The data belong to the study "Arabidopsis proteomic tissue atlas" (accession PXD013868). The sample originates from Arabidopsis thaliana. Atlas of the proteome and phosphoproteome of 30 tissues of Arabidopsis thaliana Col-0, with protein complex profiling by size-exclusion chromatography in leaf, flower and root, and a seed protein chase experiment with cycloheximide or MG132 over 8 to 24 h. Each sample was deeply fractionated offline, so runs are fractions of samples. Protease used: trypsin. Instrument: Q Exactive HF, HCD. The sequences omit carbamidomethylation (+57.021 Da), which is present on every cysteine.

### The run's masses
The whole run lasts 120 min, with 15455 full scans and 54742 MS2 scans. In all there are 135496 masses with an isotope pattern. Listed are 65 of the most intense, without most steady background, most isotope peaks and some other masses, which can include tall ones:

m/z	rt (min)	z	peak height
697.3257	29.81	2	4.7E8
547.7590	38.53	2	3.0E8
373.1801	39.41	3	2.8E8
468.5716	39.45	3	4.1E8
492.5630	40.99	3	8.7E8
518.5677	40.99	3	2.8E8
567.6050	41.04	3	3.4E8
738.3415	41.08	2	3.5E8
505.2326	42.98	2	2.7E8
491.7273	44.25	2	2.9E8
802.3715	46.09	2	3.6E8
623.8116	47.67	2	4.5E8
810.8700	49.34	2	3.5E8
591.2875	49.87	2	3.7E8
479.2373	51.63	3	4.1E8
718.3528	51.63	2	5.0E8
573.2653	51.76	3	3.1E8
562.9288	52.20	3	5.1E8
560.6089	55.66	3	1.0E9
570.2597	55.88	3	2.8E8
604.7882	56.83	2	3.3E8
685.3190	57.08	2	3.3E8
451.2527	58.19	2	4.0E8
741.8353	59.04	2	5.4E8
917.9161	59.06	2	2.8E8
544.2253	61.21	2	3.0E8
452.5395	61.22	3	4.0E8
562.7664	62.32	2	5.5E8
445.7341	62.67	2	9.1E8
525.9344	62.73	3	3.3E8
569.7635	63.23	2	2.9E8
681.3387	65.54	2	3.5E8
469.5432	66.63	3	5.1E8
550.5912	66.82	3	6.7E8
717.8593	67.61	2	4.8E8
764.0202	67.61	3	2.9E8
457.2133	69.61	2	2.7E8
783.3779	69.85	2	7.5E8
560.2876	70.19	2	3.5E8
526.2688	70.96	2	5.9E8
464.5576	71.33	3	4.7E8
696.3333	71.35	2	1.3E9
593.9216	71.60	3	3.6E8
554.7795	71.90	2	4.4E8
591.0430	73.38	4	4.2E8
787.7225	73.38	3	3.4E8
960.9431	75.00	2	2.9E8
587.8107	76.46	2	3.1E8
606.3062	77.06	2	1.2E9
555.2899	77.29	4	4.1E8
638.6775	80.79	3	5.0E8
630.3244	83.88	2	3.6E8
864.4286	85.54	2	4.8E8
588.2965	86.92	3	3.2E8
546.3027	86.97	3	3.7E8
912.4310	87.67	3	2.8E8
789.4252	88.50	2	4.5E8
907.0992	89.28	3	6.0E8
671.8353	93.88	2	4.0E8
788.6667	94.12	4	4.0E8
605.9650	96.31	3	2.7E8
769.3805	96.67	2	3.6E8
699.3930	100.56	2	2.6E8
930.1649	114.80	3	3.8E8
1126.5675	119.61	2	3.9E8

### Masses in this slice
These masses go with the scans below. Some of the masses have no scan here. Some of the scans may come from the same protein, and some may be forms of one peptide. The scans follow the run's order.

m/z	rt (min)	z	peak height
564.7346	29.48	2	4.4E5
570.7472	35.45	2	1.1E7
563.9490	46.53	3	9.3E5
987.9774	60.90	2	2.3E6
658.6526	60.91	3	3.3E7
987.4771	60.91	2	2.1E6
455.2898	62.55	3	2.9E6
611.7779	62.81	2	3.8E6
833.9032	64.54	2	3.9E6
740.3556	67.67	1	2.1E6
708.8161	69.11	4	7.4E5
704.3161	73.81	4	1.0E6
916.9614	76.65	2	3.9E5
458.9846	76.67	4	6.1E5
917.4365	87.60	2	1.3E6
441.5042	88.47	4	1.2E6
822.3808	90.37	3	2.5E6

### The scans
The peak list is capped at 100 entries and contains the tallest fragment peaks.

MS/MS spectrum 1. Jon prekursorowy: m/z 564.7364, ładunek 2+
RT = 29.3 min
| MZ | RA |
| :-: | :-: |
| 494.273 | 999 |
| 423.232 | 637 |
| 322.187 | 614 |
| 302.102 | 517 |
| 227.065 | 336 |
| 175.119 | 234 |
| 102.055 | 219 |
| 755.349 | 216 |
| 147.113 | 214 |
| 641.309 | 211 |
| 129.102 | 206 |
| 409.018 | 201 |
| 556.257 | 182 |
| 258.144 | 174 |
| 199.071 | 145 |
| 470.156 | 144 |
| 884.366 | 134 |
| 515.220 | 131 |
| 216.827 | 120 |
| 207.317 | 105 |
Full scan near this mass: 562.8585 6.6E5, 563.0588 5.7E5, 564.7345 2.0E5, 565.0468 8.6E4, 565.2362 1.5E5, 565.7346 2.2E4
Best hit: EDENM[+15.9949]ATFR, probability 99%
Identified fragments: 102.055 (a1), 175.119 (y1), 227.065 (b2-H2O), 322.187 (y2), 423.232 (y3), 470.156 (b4-H2O), 494.273 (y4), 641.309 (y5), 755.349 (y6)

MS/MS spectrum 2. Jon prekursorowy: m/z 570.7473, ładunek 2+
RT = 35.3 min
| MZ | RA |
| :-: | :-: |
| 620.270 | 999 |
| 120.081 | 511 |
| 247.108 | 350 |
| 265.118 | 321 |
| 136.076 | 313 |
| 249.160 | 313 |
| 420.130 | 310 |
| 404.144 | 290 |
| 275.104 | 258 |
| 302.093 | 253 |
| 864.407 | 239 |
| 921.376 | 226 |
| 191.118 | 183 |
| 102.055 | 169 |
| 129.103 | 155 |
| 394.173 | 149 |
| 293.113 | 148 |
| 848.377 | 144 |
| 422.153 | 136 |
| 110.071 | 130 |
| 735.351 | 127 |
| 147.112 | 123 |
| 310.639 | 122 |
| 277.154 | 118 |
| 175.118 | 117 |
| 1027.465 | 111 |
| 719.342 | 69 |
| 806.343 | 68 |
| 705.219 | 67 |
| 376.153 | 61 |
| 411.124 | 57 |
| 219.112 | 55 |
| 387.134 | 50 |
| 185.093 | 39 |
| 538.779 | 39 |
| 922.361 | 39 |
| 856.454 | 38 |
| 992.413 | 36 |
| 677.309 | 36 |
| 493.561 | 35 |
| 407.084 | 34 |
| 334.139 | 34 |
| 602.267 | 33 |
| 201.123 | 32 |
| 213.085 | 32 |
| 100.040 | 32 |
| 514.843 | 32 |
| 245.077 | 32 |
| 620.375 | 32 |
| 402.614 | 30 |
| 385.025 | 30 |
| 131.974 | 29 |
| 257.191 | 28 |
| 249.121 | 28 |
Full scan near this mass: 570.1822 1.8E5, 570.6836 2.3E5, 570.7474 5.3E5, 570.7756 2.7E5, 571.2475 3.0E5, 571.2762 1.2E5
Best hit: EYEVPECSK, probability 99%
Identified fragments: 102.055 (a1), 129.103 (y1-H2O), 136.076 (Y immonium), 147.112 (y1), 265.118 (a2), 275.104 (b2-H2O), 293.113 (b2), 310.639 (y5++), 387.134 (int(PEC)), 394.173 (y3), 404.144 (b3-H2O), 422.153 (b3), 602.267 (y5-H2O), 620.270 (y5), 719.342 (y6), 848.377 (y7)

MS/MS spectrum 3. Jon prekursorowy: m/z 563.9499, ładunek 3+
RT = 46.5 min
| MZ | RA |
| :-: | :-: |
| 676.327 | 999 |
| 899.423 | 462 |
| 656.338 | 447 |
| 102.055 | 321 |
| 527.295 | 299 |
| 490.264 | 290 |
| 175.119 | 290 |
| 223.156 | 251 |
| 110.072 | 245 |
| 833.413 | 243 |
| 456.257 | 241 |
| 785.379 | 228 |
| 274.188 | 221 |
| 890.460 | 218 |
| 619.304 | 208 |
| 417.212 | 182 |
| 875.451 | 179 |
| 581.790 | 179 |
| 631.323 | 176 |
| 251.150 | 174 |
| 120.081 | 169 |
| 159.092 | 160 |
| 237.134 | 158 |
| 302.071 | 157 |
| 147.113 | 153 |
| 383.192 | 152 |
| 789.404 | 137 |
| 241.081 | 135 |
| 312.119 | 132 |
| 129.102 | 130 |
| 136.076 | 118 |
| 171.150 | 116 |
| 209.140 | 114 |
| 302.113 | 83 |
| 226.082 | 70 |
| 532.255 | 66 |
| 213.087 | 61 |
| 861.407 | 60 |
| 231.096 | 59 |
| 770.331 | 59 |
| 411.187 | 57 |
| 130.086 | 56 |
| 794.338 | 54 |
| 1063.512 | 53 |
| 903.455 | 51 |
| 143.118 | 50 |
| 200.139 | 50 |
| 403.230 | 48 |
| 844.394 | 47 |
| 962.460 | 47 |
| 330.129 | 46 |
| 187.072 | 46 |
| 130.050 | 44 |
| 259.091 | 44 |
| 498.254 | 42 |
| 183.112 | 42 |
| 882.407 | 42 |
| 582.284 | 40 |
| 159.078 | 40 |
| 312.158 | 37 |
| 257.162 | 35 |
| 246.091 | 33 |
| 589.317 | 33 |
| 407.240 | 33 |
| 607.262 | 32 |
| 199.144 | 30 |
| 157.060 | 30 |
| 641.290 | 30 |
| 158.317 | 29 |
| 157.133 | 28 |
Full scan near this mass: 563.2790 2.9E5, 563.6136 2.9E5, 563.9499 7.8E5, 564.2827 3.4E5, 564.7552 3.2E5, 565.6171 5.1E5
Best hit: EEAVVVTEPTHHWR, probability 99%
Identified fragments: 102.055 (a1), 110.072 (H immonium), 159.092 (W immonium), 175.119 (y1), 231.096 (a2), 241.081 (b2-H2O), 259.091 (b2), 312.119 (b3-H2O), 330.129 (b3), 411.187 (b4-H2O), 417.212 (y6++), 498.254 (y3), 532.255 (y8++), 581.790 (y9++), 631.323 (y10++), 833.413 (y6), 962.460 (y7), 1063.512 (y8)

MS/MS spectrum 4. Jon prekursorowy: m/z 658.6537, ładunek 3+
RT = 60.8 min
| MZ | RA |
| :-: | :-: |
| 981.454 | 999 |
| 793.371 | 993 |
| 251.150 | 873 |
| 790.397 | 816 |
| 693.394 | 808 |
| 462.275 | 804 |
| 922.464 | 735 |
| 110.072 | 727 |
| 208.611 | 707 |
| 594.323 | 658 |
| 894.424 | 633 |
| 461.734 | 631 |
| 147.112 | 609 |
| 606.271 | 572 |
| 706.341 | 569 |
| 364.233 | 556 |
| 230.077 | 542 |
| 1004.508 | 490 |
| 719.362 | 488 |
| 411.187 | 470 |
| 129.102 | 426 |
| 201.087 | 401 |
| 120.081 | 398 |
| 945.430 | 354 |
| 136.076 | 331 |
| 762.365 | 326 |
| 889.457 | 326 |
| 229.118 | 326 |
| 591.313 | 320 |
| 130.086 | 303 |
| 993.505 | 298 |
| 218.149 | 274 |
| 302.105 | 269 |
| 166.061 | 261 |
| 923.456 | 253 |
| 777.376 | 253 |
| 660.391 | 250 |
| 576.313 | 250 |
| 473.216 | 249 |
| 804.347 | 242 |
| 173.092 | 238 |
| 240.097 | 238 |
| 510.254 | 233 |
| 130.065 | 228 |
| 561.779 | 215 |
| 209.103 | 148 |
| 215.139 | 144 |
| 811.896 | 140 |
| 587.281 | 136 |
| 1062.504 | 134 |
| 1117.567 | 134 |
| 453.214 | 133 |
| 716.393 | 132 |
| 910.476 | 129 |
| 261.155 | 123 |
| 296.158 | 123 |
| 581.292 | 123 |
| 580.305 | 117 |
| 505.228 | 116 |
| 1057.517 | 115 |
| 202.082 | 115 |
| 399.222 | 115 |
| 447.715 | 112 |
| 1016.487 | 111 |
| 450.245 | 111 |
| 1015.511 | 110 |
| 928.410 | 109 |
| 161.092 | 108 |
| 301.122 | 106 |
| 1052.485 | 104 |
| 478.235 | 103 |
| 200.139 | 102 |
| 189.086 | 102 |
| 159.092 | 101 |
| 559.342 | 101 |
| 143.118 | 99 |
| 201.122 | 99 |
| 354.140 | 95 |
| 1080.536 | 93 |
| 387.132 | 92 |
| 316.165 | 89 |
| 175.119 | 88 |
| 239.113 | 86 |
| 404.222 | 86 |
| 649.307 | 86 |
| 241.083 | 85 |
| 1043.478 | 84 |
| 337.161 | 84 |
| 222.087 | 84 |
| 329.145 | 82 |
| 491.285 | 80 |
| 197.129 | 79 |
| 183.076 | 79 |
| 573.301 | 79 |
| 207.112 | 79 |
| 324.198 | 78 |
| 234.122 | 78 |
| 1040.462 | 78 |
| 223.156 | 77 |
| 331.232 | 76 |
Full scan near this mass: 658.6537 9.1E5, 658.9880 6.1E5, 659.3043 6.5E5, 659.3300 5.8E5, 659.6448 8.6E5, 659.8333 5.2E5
Best hit: IHITEVNDASTSDEPFAK, probability 99%
Identified fragments: 110.072 (H immonium), 120.081 (F immonium), 129.102 (y1-H2O), 130.086 (y1-NH3), 147.112 (y1), 161.092 (int(ST-CO)), 189.086 (int(ST)), 197.129 (int(IT-H2O)), 200.139 (y2-H2O), 201.122 (y2-NH3), 202.082 (int(ND-CO)), 215.139 (int(IT)), 218.149 (y2), 223.156 (a2), 229.118 (int(EV)), 230.077 (int(ND)), 251.150 (b2), 296.158 (y5++), 316.165 (int(PFA)), 329.145 (int(VND)), 364.233 (b3), 404.222 (b7++), 447.715 (y8++), 453.214 (b8-NH3++), 461.734 (b8++), 462.275 (y4), 573.301 (y5-H2O), 576.313 (b5-H2O), 591.313 (y5), 594.323 (b5), 693.394 (b6), 706.341 (y6), 793.371 (y7), 894.424 (y8), 922.464 (b8), 981.454 (y9), 993.505 (b9), 1052.485 (y10), 1080.536 (b10)

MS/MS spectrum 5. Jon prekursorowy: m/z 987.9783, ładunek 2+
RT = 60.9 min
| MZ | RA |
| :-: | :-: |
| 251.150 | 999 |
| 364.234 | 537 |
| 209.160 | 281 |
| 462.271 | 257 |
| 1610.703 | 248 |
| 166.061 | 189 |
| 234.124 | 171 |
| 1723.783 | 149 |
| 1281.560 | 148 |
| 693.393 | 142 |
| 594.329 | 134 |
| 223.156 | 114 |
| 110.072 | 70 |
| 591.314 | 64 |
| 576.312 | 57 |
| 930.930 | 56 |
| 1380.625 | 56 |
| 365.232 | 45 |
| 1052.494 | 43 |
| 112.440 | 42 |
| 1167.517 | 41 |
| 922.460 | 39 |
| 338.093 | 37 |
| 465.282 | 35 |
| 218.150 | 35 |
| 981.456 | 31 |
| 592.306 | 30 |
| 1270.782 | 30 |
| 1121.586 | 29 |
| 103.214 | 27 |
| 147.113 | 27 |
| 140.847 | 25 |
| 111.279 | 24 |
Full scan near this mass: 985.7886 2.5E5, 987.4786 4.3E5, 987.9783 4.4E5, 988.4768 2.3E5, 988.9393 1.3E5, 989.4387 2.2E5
Best hit: IHITEVNDASTSDEPFAK via the M+1 peak, probability 99%
Identified fragments: 110.072 (H immonium), 147.113 (y1), 218.150 (y2), 223.156 (a2), 251.150 (b2), 364.234 (b3), 462.271 (y4), 465.282 (b4), 576.312 (b5-H2O), 591.314 (y5), 594.329 (b5), 693.393 (b6), 922.460 (b8), 930.930 (y17++), 981.456 (y9), 1052.494 (y10), 1167.517 (y11), 1281.560 (y12), 1380.625 (y13)

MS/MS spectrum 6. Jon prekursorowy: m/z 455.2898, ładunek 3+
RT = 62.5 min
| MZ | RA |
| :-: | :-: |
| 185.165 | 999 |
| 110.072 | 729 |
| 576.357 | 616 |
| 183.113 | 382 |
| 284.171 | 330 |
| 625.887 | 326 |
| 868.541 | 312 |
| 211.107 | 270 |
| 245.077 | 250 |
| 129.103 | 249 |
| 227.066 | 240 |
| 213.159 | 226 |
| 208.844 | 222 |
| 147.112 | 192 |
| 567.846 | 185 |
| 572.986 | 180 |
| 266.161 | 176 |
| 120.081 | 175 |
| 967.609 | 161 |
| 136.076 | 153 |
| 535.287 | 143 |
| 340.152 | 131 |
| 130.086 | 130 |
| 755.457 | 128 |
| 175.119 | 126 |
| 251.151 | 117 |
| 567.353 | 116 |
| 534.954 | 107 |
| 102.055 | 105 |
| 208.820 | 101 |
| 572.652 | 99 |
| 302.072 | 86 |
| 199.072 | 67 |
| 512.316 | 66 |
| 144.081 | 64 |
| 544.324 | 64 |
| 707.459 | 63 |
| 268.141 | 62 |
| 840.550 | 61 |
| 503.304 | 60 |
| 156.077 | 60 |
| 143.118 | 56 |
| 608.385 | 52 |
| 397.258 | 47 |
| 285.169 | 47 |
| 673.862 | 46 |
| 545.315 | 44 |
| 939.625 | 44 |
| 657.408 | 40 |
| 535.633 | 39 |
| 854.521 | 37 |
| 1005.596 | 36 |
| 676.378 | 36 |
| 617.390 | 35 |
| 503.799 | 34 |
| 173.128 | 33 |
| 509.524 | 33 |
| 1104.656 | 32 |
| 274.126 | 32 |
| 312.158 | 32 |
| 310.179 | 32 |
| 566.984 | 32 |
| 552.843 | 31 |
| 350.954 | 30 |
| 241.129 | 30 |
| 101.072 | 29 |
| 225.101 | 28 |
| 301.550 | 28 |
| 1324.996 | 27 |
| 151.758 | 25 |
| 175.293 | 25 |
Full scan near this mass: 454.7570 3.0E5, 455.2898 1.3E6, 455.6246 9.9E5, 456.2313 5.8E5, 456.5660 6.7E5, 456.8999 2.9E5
Best hit: LVQRPLLFIHK, probability 99%
Identified fragments: 101.072 (Q immonium), 110.072 (H immonium), 120.081 (F immonium), 129.103 (y1-H2O), 130.086 (y1-NH3), 147.112 (y1), 185.165 (a2), 213.159 (b2), 251.151 (int(IH)), 266.161 (y2-H2O), 284.171 (y2), 285.169 (int(QR)), 397.258 (y3), 544.324 (y4), 567.846 (y9-NH3++), 576.357 (y9++), 625.887 (y10++), 657.408 (y5), 707.459 (b6), 967.609 (b8)

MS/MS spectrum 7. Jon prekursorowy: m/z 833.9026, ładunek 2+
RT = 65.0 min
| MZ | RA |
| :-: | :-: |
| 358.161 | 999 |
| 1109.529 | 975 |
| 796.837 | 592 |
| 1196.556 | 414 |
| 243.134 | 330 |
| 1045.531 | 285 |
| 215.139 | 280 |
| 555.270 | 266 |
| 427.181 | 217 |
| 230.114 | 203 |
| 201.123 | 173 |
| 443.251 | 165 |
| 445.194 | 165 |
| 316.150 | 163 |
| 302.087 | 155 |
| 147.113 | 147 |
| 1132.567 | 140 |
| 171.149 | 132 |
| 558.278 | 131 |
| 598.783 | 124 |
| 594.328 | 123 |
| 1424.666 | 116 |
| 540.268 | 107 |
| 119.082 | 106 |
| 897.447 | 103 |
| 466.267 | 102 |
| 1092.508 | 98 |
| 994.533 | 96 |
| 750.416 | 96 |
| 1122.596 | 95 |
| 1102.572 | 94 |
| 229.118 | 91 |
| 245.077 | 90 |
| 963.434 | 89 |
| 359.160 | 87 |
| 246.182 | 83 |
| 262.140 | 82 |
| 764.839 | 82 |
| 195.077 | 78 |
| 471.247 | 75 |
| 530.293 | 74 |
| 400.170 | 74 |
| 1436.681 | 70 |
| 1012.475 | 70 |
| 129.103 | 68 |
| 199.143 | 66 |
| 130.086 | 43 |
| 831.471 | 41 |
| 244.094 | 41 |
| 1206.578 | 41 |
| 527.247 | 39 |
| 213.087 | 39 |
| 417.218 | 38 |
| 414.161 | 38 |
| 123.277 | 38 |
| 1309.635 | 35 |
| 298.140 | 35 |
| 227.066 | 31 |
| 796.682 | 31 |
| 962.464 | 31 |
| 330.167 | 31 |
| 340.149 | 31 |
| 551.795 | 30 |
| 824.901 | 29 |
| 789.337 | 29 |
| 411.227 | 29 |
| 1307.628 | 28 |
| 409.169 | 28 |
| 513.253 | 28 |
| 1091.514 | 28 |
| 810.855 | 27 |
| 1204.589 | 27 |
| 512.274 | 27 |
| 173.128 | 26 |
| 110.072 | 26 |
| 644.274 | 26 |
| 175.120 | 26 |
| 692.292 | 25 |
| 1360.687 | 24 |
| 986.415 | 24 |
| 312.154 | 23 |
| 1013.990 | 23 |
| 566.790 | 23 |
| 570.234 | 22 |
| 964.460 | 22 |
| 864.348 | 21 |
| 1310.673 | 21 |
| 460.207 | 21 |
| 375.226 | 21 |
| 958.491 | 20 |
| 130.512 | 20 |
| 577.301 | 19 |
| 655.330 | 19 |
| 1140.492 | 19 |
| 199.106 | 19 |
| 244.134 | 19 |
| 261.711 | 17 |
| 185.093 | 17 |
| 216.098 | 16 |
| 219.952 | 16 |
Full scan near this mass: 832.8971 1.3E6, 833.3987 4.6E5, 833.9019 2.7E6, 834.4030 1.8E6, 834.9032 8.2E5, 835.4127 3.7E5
Best hit: IEDLSPDM[+15.9949]GVQGYVK, probability 99%
Identified fragments: 129.103 (y1-H2O), 130.086 (y1-NH3), 147.113 (y1), 173.128 (int(LS-CO)), 185.093 (int(SP)), 201.123 (int(LS)), 213.087 (int(PD)), 215.139 (a2), 227.066 (int(ED-H2O)), 229.118 (int(DL)), 243.134 (b2), 245.077 (int(ED)), 246.182 (y2), 298.140 (int(DLS-H2O)), 316.150 (int(DLS)), 330.167 (a3), 340.149 (b3-H2O), 358.161 (b3), 443.251 (a4), 445.194 (int(EDLS)), 466.267 (y4), 471.247 (b4), 540.268 (b5-H2O), 555.270 (y10++), 558.278 (b5), 566.790 (y11-CH4SO++), 577.301 (y5-NH3), 594.328 (y5), 598.783 (y11++), 644.274 (int(PDM[+15.9949]GVQ)), 655.330 (b6), 750.416 (y7), 824.901 (precursor-H2O++), 897.447 (y8), 1012.475 (y9), 1045.531 (y10-CH4SO), 1091.514 (y10-H2O), 1092.508 (y10-NH3), 1109.529 (y10), 1132.567 (y11-CH4SO), 1196.556 (y11), 1309.635 (y12), 1424.666 (y13)
Another precursor seems to contribute: TQETLEEGCQLIDK, 2+, precursor 832.39. Ions: 230.114 (b2), 262.140 (y2), 375.226 (y3), 460.207 (b4), 962.464 (y8), 1204.589 (y10)

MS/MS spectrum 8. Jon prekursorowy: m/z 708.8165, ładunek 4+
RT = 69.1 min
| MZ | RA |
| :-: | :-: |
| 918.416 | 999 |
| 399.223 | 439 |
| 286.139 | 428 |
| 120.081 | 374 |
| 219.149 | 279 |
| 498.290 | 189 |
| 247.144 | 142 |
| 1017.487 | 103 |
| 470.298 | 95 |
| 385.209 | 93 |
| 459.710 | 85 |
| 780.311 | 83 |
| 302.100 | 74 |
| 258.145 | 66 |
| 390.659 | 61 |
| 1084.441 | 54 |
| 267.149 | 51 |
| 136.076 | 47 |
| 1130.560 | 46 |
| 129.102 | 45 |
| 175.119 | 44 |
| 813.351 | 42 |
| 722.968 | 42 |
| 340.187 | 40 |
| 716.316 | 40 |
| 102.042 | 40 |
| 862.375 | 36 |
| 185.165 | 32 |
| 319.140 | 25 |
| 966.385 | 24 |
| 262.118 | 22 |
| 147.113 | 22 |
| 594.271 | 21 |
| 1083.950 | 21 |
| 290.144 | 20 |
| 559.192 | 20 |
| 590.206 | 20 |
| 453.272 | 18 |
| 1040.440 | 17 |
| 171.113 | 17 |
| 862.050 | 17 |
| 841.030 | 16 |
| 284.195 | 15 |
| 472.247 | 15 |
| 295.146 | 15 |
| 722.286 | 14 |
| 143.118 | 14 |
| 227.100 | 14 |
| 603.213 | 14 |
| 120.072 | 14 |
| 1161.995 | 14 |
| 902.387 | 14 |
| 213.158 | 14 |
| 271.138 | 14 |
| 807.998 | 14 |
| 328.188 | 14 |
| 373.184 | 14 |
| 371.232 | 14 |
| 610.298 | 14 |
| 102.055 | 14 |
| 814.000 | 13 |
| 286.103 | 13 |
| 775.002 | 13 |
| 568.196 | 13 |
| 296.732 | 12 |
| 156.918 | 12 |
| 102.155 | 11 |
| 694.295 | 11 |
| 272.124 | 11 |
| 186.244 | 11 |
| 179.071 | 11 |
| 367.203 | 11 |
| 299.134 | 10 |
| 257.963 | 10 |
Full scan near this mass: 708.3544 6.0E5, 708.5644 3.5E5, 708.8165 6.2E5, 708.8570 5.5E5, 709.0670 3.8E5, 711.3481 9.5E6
Best hit: VFFNGVSPTHYEGKDWGEPM[+15.9949]NSCR via the M+2 peak, probability 75% or VFFN[+0.9840]GVSPTHYEGKDWGEPM[+15.9949]NSCR via the M+1 peak, probability 5% or anything else, probability 20%
Identified fragments (top candidate): 102.055 (E immonium), 120.081 (F immonium), 136.076 (Y immonium), 175.119 (y1), 219.149 (a2), 247.144 (b2), 271.138 (int(NGV)), 286.139 (int(SPT)), 319.140 (int(FNG)), 385.209 (int(VSPT)), 390.659 (y6++), 716.316 (y6-CH4SO), 722.968 (y18+++), 775.002 (y20+++), 780.311 (y6), 966.385 (y8), 1040.440 (y17++), 1083.950 (y18++), 1161.995 (y20++)

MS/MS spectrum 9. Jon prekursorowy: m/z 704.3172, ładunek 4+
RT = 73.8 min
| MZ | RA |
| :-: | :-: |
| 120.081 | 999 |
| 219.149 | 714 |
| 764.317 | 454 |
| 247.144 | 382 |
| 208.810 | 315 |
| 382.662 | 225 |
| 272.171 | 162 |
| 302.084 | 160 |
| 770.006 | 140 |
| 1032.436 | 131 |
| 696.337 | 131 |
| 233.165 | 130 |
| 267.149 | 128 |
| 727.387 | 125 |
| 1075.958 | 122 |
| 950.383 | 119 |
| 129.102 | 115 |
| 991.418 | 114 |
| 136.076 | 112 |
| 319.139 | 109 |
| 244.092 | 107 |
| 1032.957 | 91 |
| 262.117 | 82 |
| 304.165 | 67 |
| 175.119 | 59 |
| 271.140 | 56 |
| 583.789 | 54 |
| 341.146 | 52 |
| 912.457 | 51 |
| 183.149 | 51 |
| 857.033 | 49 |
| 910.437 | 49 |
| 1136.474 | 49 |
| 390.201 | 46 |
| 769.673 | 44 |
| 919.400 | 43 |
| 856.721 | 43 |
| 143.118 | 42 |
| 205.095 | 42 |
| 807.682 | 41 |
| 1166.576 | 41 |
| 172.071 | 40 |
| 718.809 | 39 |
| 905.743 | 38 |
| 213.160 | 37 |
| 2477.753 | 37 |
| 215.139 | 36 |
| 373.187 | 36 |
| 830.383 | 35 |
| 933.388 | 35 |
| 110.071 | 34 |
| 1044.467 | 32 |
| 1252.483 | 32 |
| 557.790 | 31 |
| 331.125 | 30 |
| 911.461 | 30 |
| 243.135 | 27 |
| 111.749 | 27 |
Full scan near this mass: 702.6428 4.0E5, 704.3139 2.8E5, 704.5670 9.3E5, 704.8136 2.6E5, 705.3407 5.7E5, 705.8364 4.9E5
Best hit: VFFNGVSPTHYEGKDWGEPMNSCR, probability 99%
Identified fragments: 110.071 (H immonium), 120.081 (F immonium), 136.076 (Y immonium), 172.071 (int(NG)), 175.119 (y1), 219.149 (a2), 247.144 (b2), 262.117 (int(FN)), 271.140 (int(NGV)), 319.139 (int(FNG)), 382.662 (y6++), 718.809 (y12++), 764.317 (y6), 769.673 (y20+++), 807.682 (y21+++), 905.743 (y23+++), 933.388 (y15++), 950.383 (y8), 1032.436 (y17++), 1075.958 (y18++), 1136.474 (y9)

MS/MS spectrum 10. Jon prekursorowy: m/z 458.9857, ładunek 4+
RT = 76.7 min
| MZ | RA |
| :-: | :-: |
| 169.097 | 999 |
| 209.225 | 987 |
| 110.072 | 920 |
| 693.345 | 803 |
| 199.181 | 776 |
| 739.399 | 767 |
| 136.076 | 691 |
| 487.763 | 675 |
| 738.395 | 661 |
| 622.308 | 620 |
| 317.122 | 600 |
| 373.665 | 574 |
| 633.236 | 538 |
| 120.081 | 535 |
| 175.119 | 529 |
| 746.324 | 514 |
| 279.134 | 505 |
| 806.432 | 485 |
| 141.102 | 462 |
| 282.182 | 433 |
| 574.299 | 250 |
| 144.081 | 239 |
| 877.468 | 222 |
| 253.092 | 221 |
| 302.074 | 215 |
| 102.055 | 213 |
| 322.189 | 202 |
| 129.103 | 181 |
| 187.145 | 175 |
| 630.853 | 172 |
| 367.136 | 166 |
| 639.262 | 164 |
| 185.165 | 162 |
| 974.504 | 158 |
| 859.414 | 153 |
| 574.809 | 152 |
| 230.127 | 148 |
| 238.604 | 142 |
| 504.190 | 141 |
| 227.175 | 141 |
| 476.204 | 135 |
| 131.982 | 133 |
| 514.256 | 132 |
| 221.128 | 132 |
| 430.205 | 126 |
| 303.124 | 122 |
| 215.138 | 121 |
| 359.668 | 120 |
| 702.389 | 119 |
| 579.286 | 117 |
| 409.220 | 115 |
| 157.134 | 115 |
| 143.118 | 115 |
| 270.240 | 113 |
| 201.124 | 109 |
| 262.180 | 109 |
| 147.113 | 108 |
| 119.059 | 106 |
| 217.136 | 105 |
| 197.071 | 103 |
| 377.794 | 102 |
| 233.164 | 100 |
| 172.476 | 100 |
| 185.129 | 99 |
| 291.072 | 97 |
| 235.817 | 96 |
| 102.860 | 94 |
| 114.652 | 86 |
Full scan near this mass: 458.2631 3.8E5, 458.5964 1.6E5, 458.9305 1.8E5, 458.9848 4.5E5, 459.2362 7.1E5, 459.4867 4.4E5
Best hit: DHNHELLPALAYHFR, probability 99%
Identified fragments: 102.055 (E immonium), 110.072 (H immonium), 120.081 (F immonium), 136.076 (Y immonium), 141.102 (int(PA-CO)), 157.134 (int(AL-CO)), 169.097 (int(PA)), 175.119 (y1), 185.129 (int(AL)), 199.181 (int(LL-CO)), 227.175 (int(LL)), 230.127 (y3++), 253.092 (b2), 282.182 (int(LPA)), 317.122 (b5++), 322.189 (y2), 367.136 (b3), 373.665 (b6++), 430.205 (b7++), 487.763 (y8++), 504.190 (b4), 514.256 (b9++), 622.308 (y4), 633.236 (b5), 693.345 (y5), 746.324 (b6), 806.432 (y6), 859.414 (b7), 877.468 (y7)

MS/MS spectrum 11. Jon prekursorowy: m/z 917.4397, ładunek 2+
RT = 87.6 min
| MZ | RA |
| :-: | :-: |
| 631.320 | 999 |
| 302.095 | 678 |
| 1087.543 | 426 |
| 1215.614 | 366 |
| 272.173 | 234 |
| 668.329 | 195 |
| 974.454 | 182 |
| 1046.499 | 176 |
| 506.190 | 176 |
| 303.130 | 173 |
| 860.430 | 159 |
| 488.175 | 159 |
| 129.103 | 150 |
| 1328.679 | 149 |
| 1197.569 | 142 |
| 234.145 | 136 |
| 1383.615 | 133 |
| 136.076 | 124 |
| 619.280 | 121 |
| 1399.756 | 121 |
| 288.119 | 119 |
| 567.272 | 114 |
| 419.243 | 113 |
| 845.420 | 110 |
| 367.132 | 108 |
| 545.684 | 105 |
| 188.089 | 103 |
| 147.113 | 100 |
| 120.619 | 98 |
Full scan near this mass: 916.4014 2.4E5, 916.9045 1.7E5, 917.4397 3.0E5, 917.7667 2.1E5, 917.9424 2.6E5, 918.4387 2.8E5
Best hit: SEAM[+15.9949]ALQLEDVPDFPR, probability 99%
Identified fragments: 272.173 (y2), 288.119 (b3), 419.243 (y3), 488.175 (b5-H2O), 506.190 (b5), 619.280 (b6), 631.320 (y5), 845.420 (y7), 860.430 (b8), 974.454 (y8), 1087.543 (y9), 1197.569 (y10-H2O), 1215.614 (y10), 1328.679 (y11)

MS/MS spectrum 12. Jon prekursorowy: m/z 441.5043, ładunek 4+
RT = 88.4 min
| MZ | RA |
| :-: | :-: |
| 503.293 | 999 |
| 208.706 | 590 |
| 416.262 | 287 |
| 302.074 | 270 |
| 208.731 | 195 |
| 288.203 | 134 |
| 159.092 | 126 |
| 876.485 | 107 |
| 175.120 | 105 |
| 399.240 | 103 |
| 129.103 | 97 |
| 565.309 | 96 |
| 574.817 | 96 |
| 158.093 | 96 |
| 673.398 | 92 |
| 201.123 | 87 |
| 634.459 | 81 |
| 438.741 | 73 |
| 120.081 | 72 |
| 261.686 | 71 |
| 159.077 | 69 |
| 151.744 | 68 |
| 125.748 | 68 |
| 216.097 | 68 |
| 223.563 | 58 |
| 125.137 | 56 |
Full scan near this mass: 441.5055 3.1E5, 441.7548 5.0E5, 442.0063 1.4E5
Best hit: KPVHWLDITGLSQLR, probability 90%
Identified fragments: 158.093 (y1-NH3), 159.077 (int(TG)), 159.092 (W immonium), 175.120 (y1), 201.123 (int(LS)), 216.097 (int(SQ)), 288.203 (y2), 399.240 (y3-NH3), 416.262 (y3), 438.741 (b7++), 503.293 (y4), 565.309 (b10-H2O++), 673.398 (y6), 876.485 (b7)

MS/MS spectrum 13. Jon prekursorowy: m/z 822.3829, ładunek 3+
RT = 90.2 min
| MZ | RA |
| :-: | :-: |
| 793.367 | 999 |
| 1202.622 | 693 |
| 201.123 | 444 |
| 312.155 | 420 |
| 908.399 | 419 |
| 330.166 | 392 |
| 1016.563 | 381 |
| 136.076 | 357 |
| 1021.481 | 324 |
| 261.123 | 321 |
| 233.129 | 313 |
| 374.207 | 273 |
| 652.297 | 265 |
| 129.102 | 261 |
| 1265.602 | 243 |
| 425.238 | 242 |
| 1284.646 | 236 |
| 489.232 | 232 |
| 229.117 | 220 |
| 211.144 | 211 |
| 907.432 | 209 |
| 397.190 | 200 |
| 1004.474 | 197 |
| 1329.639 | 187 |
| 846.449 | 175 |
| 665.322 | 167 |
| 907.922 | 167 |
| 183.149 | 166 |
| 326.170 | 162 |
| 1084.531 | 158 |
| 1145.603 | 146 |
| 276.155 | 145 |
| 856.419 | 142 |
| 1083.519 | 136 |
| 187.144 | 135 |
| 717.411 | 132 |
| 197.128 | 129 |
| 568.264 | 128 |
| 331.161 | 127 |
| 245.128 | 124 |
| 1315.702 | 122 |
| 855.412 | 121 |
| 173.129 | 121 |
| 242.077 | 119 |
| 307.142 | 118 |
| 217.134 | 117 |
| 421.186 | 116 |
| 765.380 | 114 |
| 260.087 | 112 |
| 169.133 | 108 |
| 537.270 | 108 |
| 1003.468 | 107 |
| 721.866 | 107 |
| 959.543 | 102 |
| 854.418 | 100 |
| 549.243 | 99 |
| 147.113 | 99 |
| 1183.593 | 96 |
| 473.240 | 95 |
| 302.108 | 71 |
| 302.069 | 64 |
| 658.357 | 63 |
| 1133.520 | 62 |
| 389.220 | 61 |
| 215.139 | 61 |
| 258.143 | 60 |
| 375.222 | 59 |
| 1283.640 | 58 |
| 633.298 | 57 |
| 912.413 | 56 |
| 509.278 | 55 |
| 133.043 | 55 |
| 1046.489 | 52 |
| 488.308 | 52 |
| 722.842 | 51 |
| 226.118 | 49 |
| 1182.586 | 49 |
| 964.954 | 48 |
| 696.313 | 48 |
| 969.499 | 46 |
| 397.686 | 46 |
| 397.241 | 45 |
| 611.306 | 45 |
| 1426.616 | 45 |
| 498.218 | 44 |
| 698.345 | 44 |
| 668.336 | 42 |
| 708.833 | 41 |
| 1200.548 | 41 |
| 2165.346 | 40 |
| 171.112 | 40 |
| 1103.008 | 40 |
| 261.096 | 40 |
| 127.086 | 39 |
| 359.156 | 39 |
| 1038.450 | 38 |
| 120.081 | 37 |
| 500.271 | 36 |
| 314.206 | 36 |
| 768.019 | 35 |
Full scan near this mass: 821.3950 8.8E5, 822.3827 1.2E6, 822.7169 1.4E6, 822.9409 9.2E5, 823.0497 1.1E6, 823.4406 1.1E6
Best hit: YPLYDPYKCPFIDPQFNCK, probability 99%
Identified fragments: 120.081 (F immonium), 129.102 (y1-H2O), 133.043 (C(cam) immonium), 136.076 (Y immonium), 147.113 (y1), 233.129 (a2), 261.123 (b2), 307.142 (y2), 326.170 (int(IDP)), 374.207 (b3), 389.220 (int(PYK)), 397.190 (y6++), 421.186 (y3), 473.240 (int(PFID)), 489.232 (int(PLYD)), 509.278 (a4), 537.270 (b4), 568.264 (y4), 633.298 (y10++), 652.297 (b5), 696.313 (y5), 722.842 (b11++), 793.367 (y6), 907.432 (y14++), 908.399 (y7), 912.413 (b7), 964.954 (y15++), 1003.468 (y8-H2O), 1021.481 (y8), 1046.489 (y16++), 1103.008 (y17++), 1200.548 (b9), 1265.602 (y10)
Another precursor seems to contribute: DSGVTVDIWTSYAAR, 2+, precursor 820.90. Ions: 260.087 (b3), 359.156 (b4), 668.336 (y6), 854.418 (y7)

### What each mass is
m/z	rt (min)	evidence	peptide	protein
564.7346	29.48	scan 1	EDENM[+15.9949]ATFR	FAR1
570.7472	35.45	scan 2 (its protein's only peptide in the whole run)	EYEVPECSK	hypothetical protein (A0A7G2EEB1) (rests on one peptide)
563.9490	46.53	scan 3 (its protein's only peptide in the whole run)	EEAVVVTEPTHHWR	F16A14.4 (Q9LMH4) (rests on one peptide)
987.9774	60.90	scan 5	IHITEVNDASTSDEPFAK via the M+1 peak	RRP5
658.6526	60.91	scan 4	IHITEVNDASTSDEPFAK	RRP5
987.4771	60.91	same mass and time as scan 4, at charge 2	IHITEVNDASTSDEPFAK	RRP5
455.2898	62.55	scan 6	LVQRPLLFIHK	RRP5
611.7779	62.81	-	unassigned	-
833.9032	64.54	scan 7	IEDLSPDM[+15.9949]GVQGYVK	RRP5
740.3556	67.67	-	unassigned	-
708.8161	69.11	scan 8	VFFNGVSPTHYEGKDWGEPM[+15.9949]NSCR via the M+2 peak (uncertain)	TBL39, if the peptide is right
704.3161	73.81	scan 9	VFFNGVSPTHYEGKDWGEPMNSCR	TBL39
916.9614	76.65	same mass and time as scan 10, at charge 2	DHNHELLPALAYHFR	FAR1
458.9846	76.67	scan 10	DHNHELLPALAYHFR	FAR1
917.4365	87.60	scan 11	SEAM[+15.9949]ALQLEDVPDFPR	RRP5
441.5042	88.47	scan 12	KPVHWLDITGLSQLR	TBL39
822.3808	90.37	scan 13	YPLYDPYKCPFIDPQFNCK	TBL39

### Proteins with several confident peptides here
- Scans 1 and 10: 2 peptides of Protein FAR-RED IMPAIRED RESPONSE 1 (FAR1, Q9SWG3). These scans cover residues 147-161 and 537-545 of its 827 residues.
- Scans 4, 5, 6, 7 and 11: 4 peptides of rRNA biogenesis protein RRP5 (RRP5, F4J8K6). These scans cover residues 38-53, 1081-1098, 1221-1231 and 1363-1377 of its 1920 residues.
- Scans 9, 12 and 13: 3 peptides of Protein trichome birefringence-like 39 (TBL39, Q9SIN2). These scans cover residues 60-78, 259-282 and 313-327 of its 367 residues. Scan 8 may belong here too.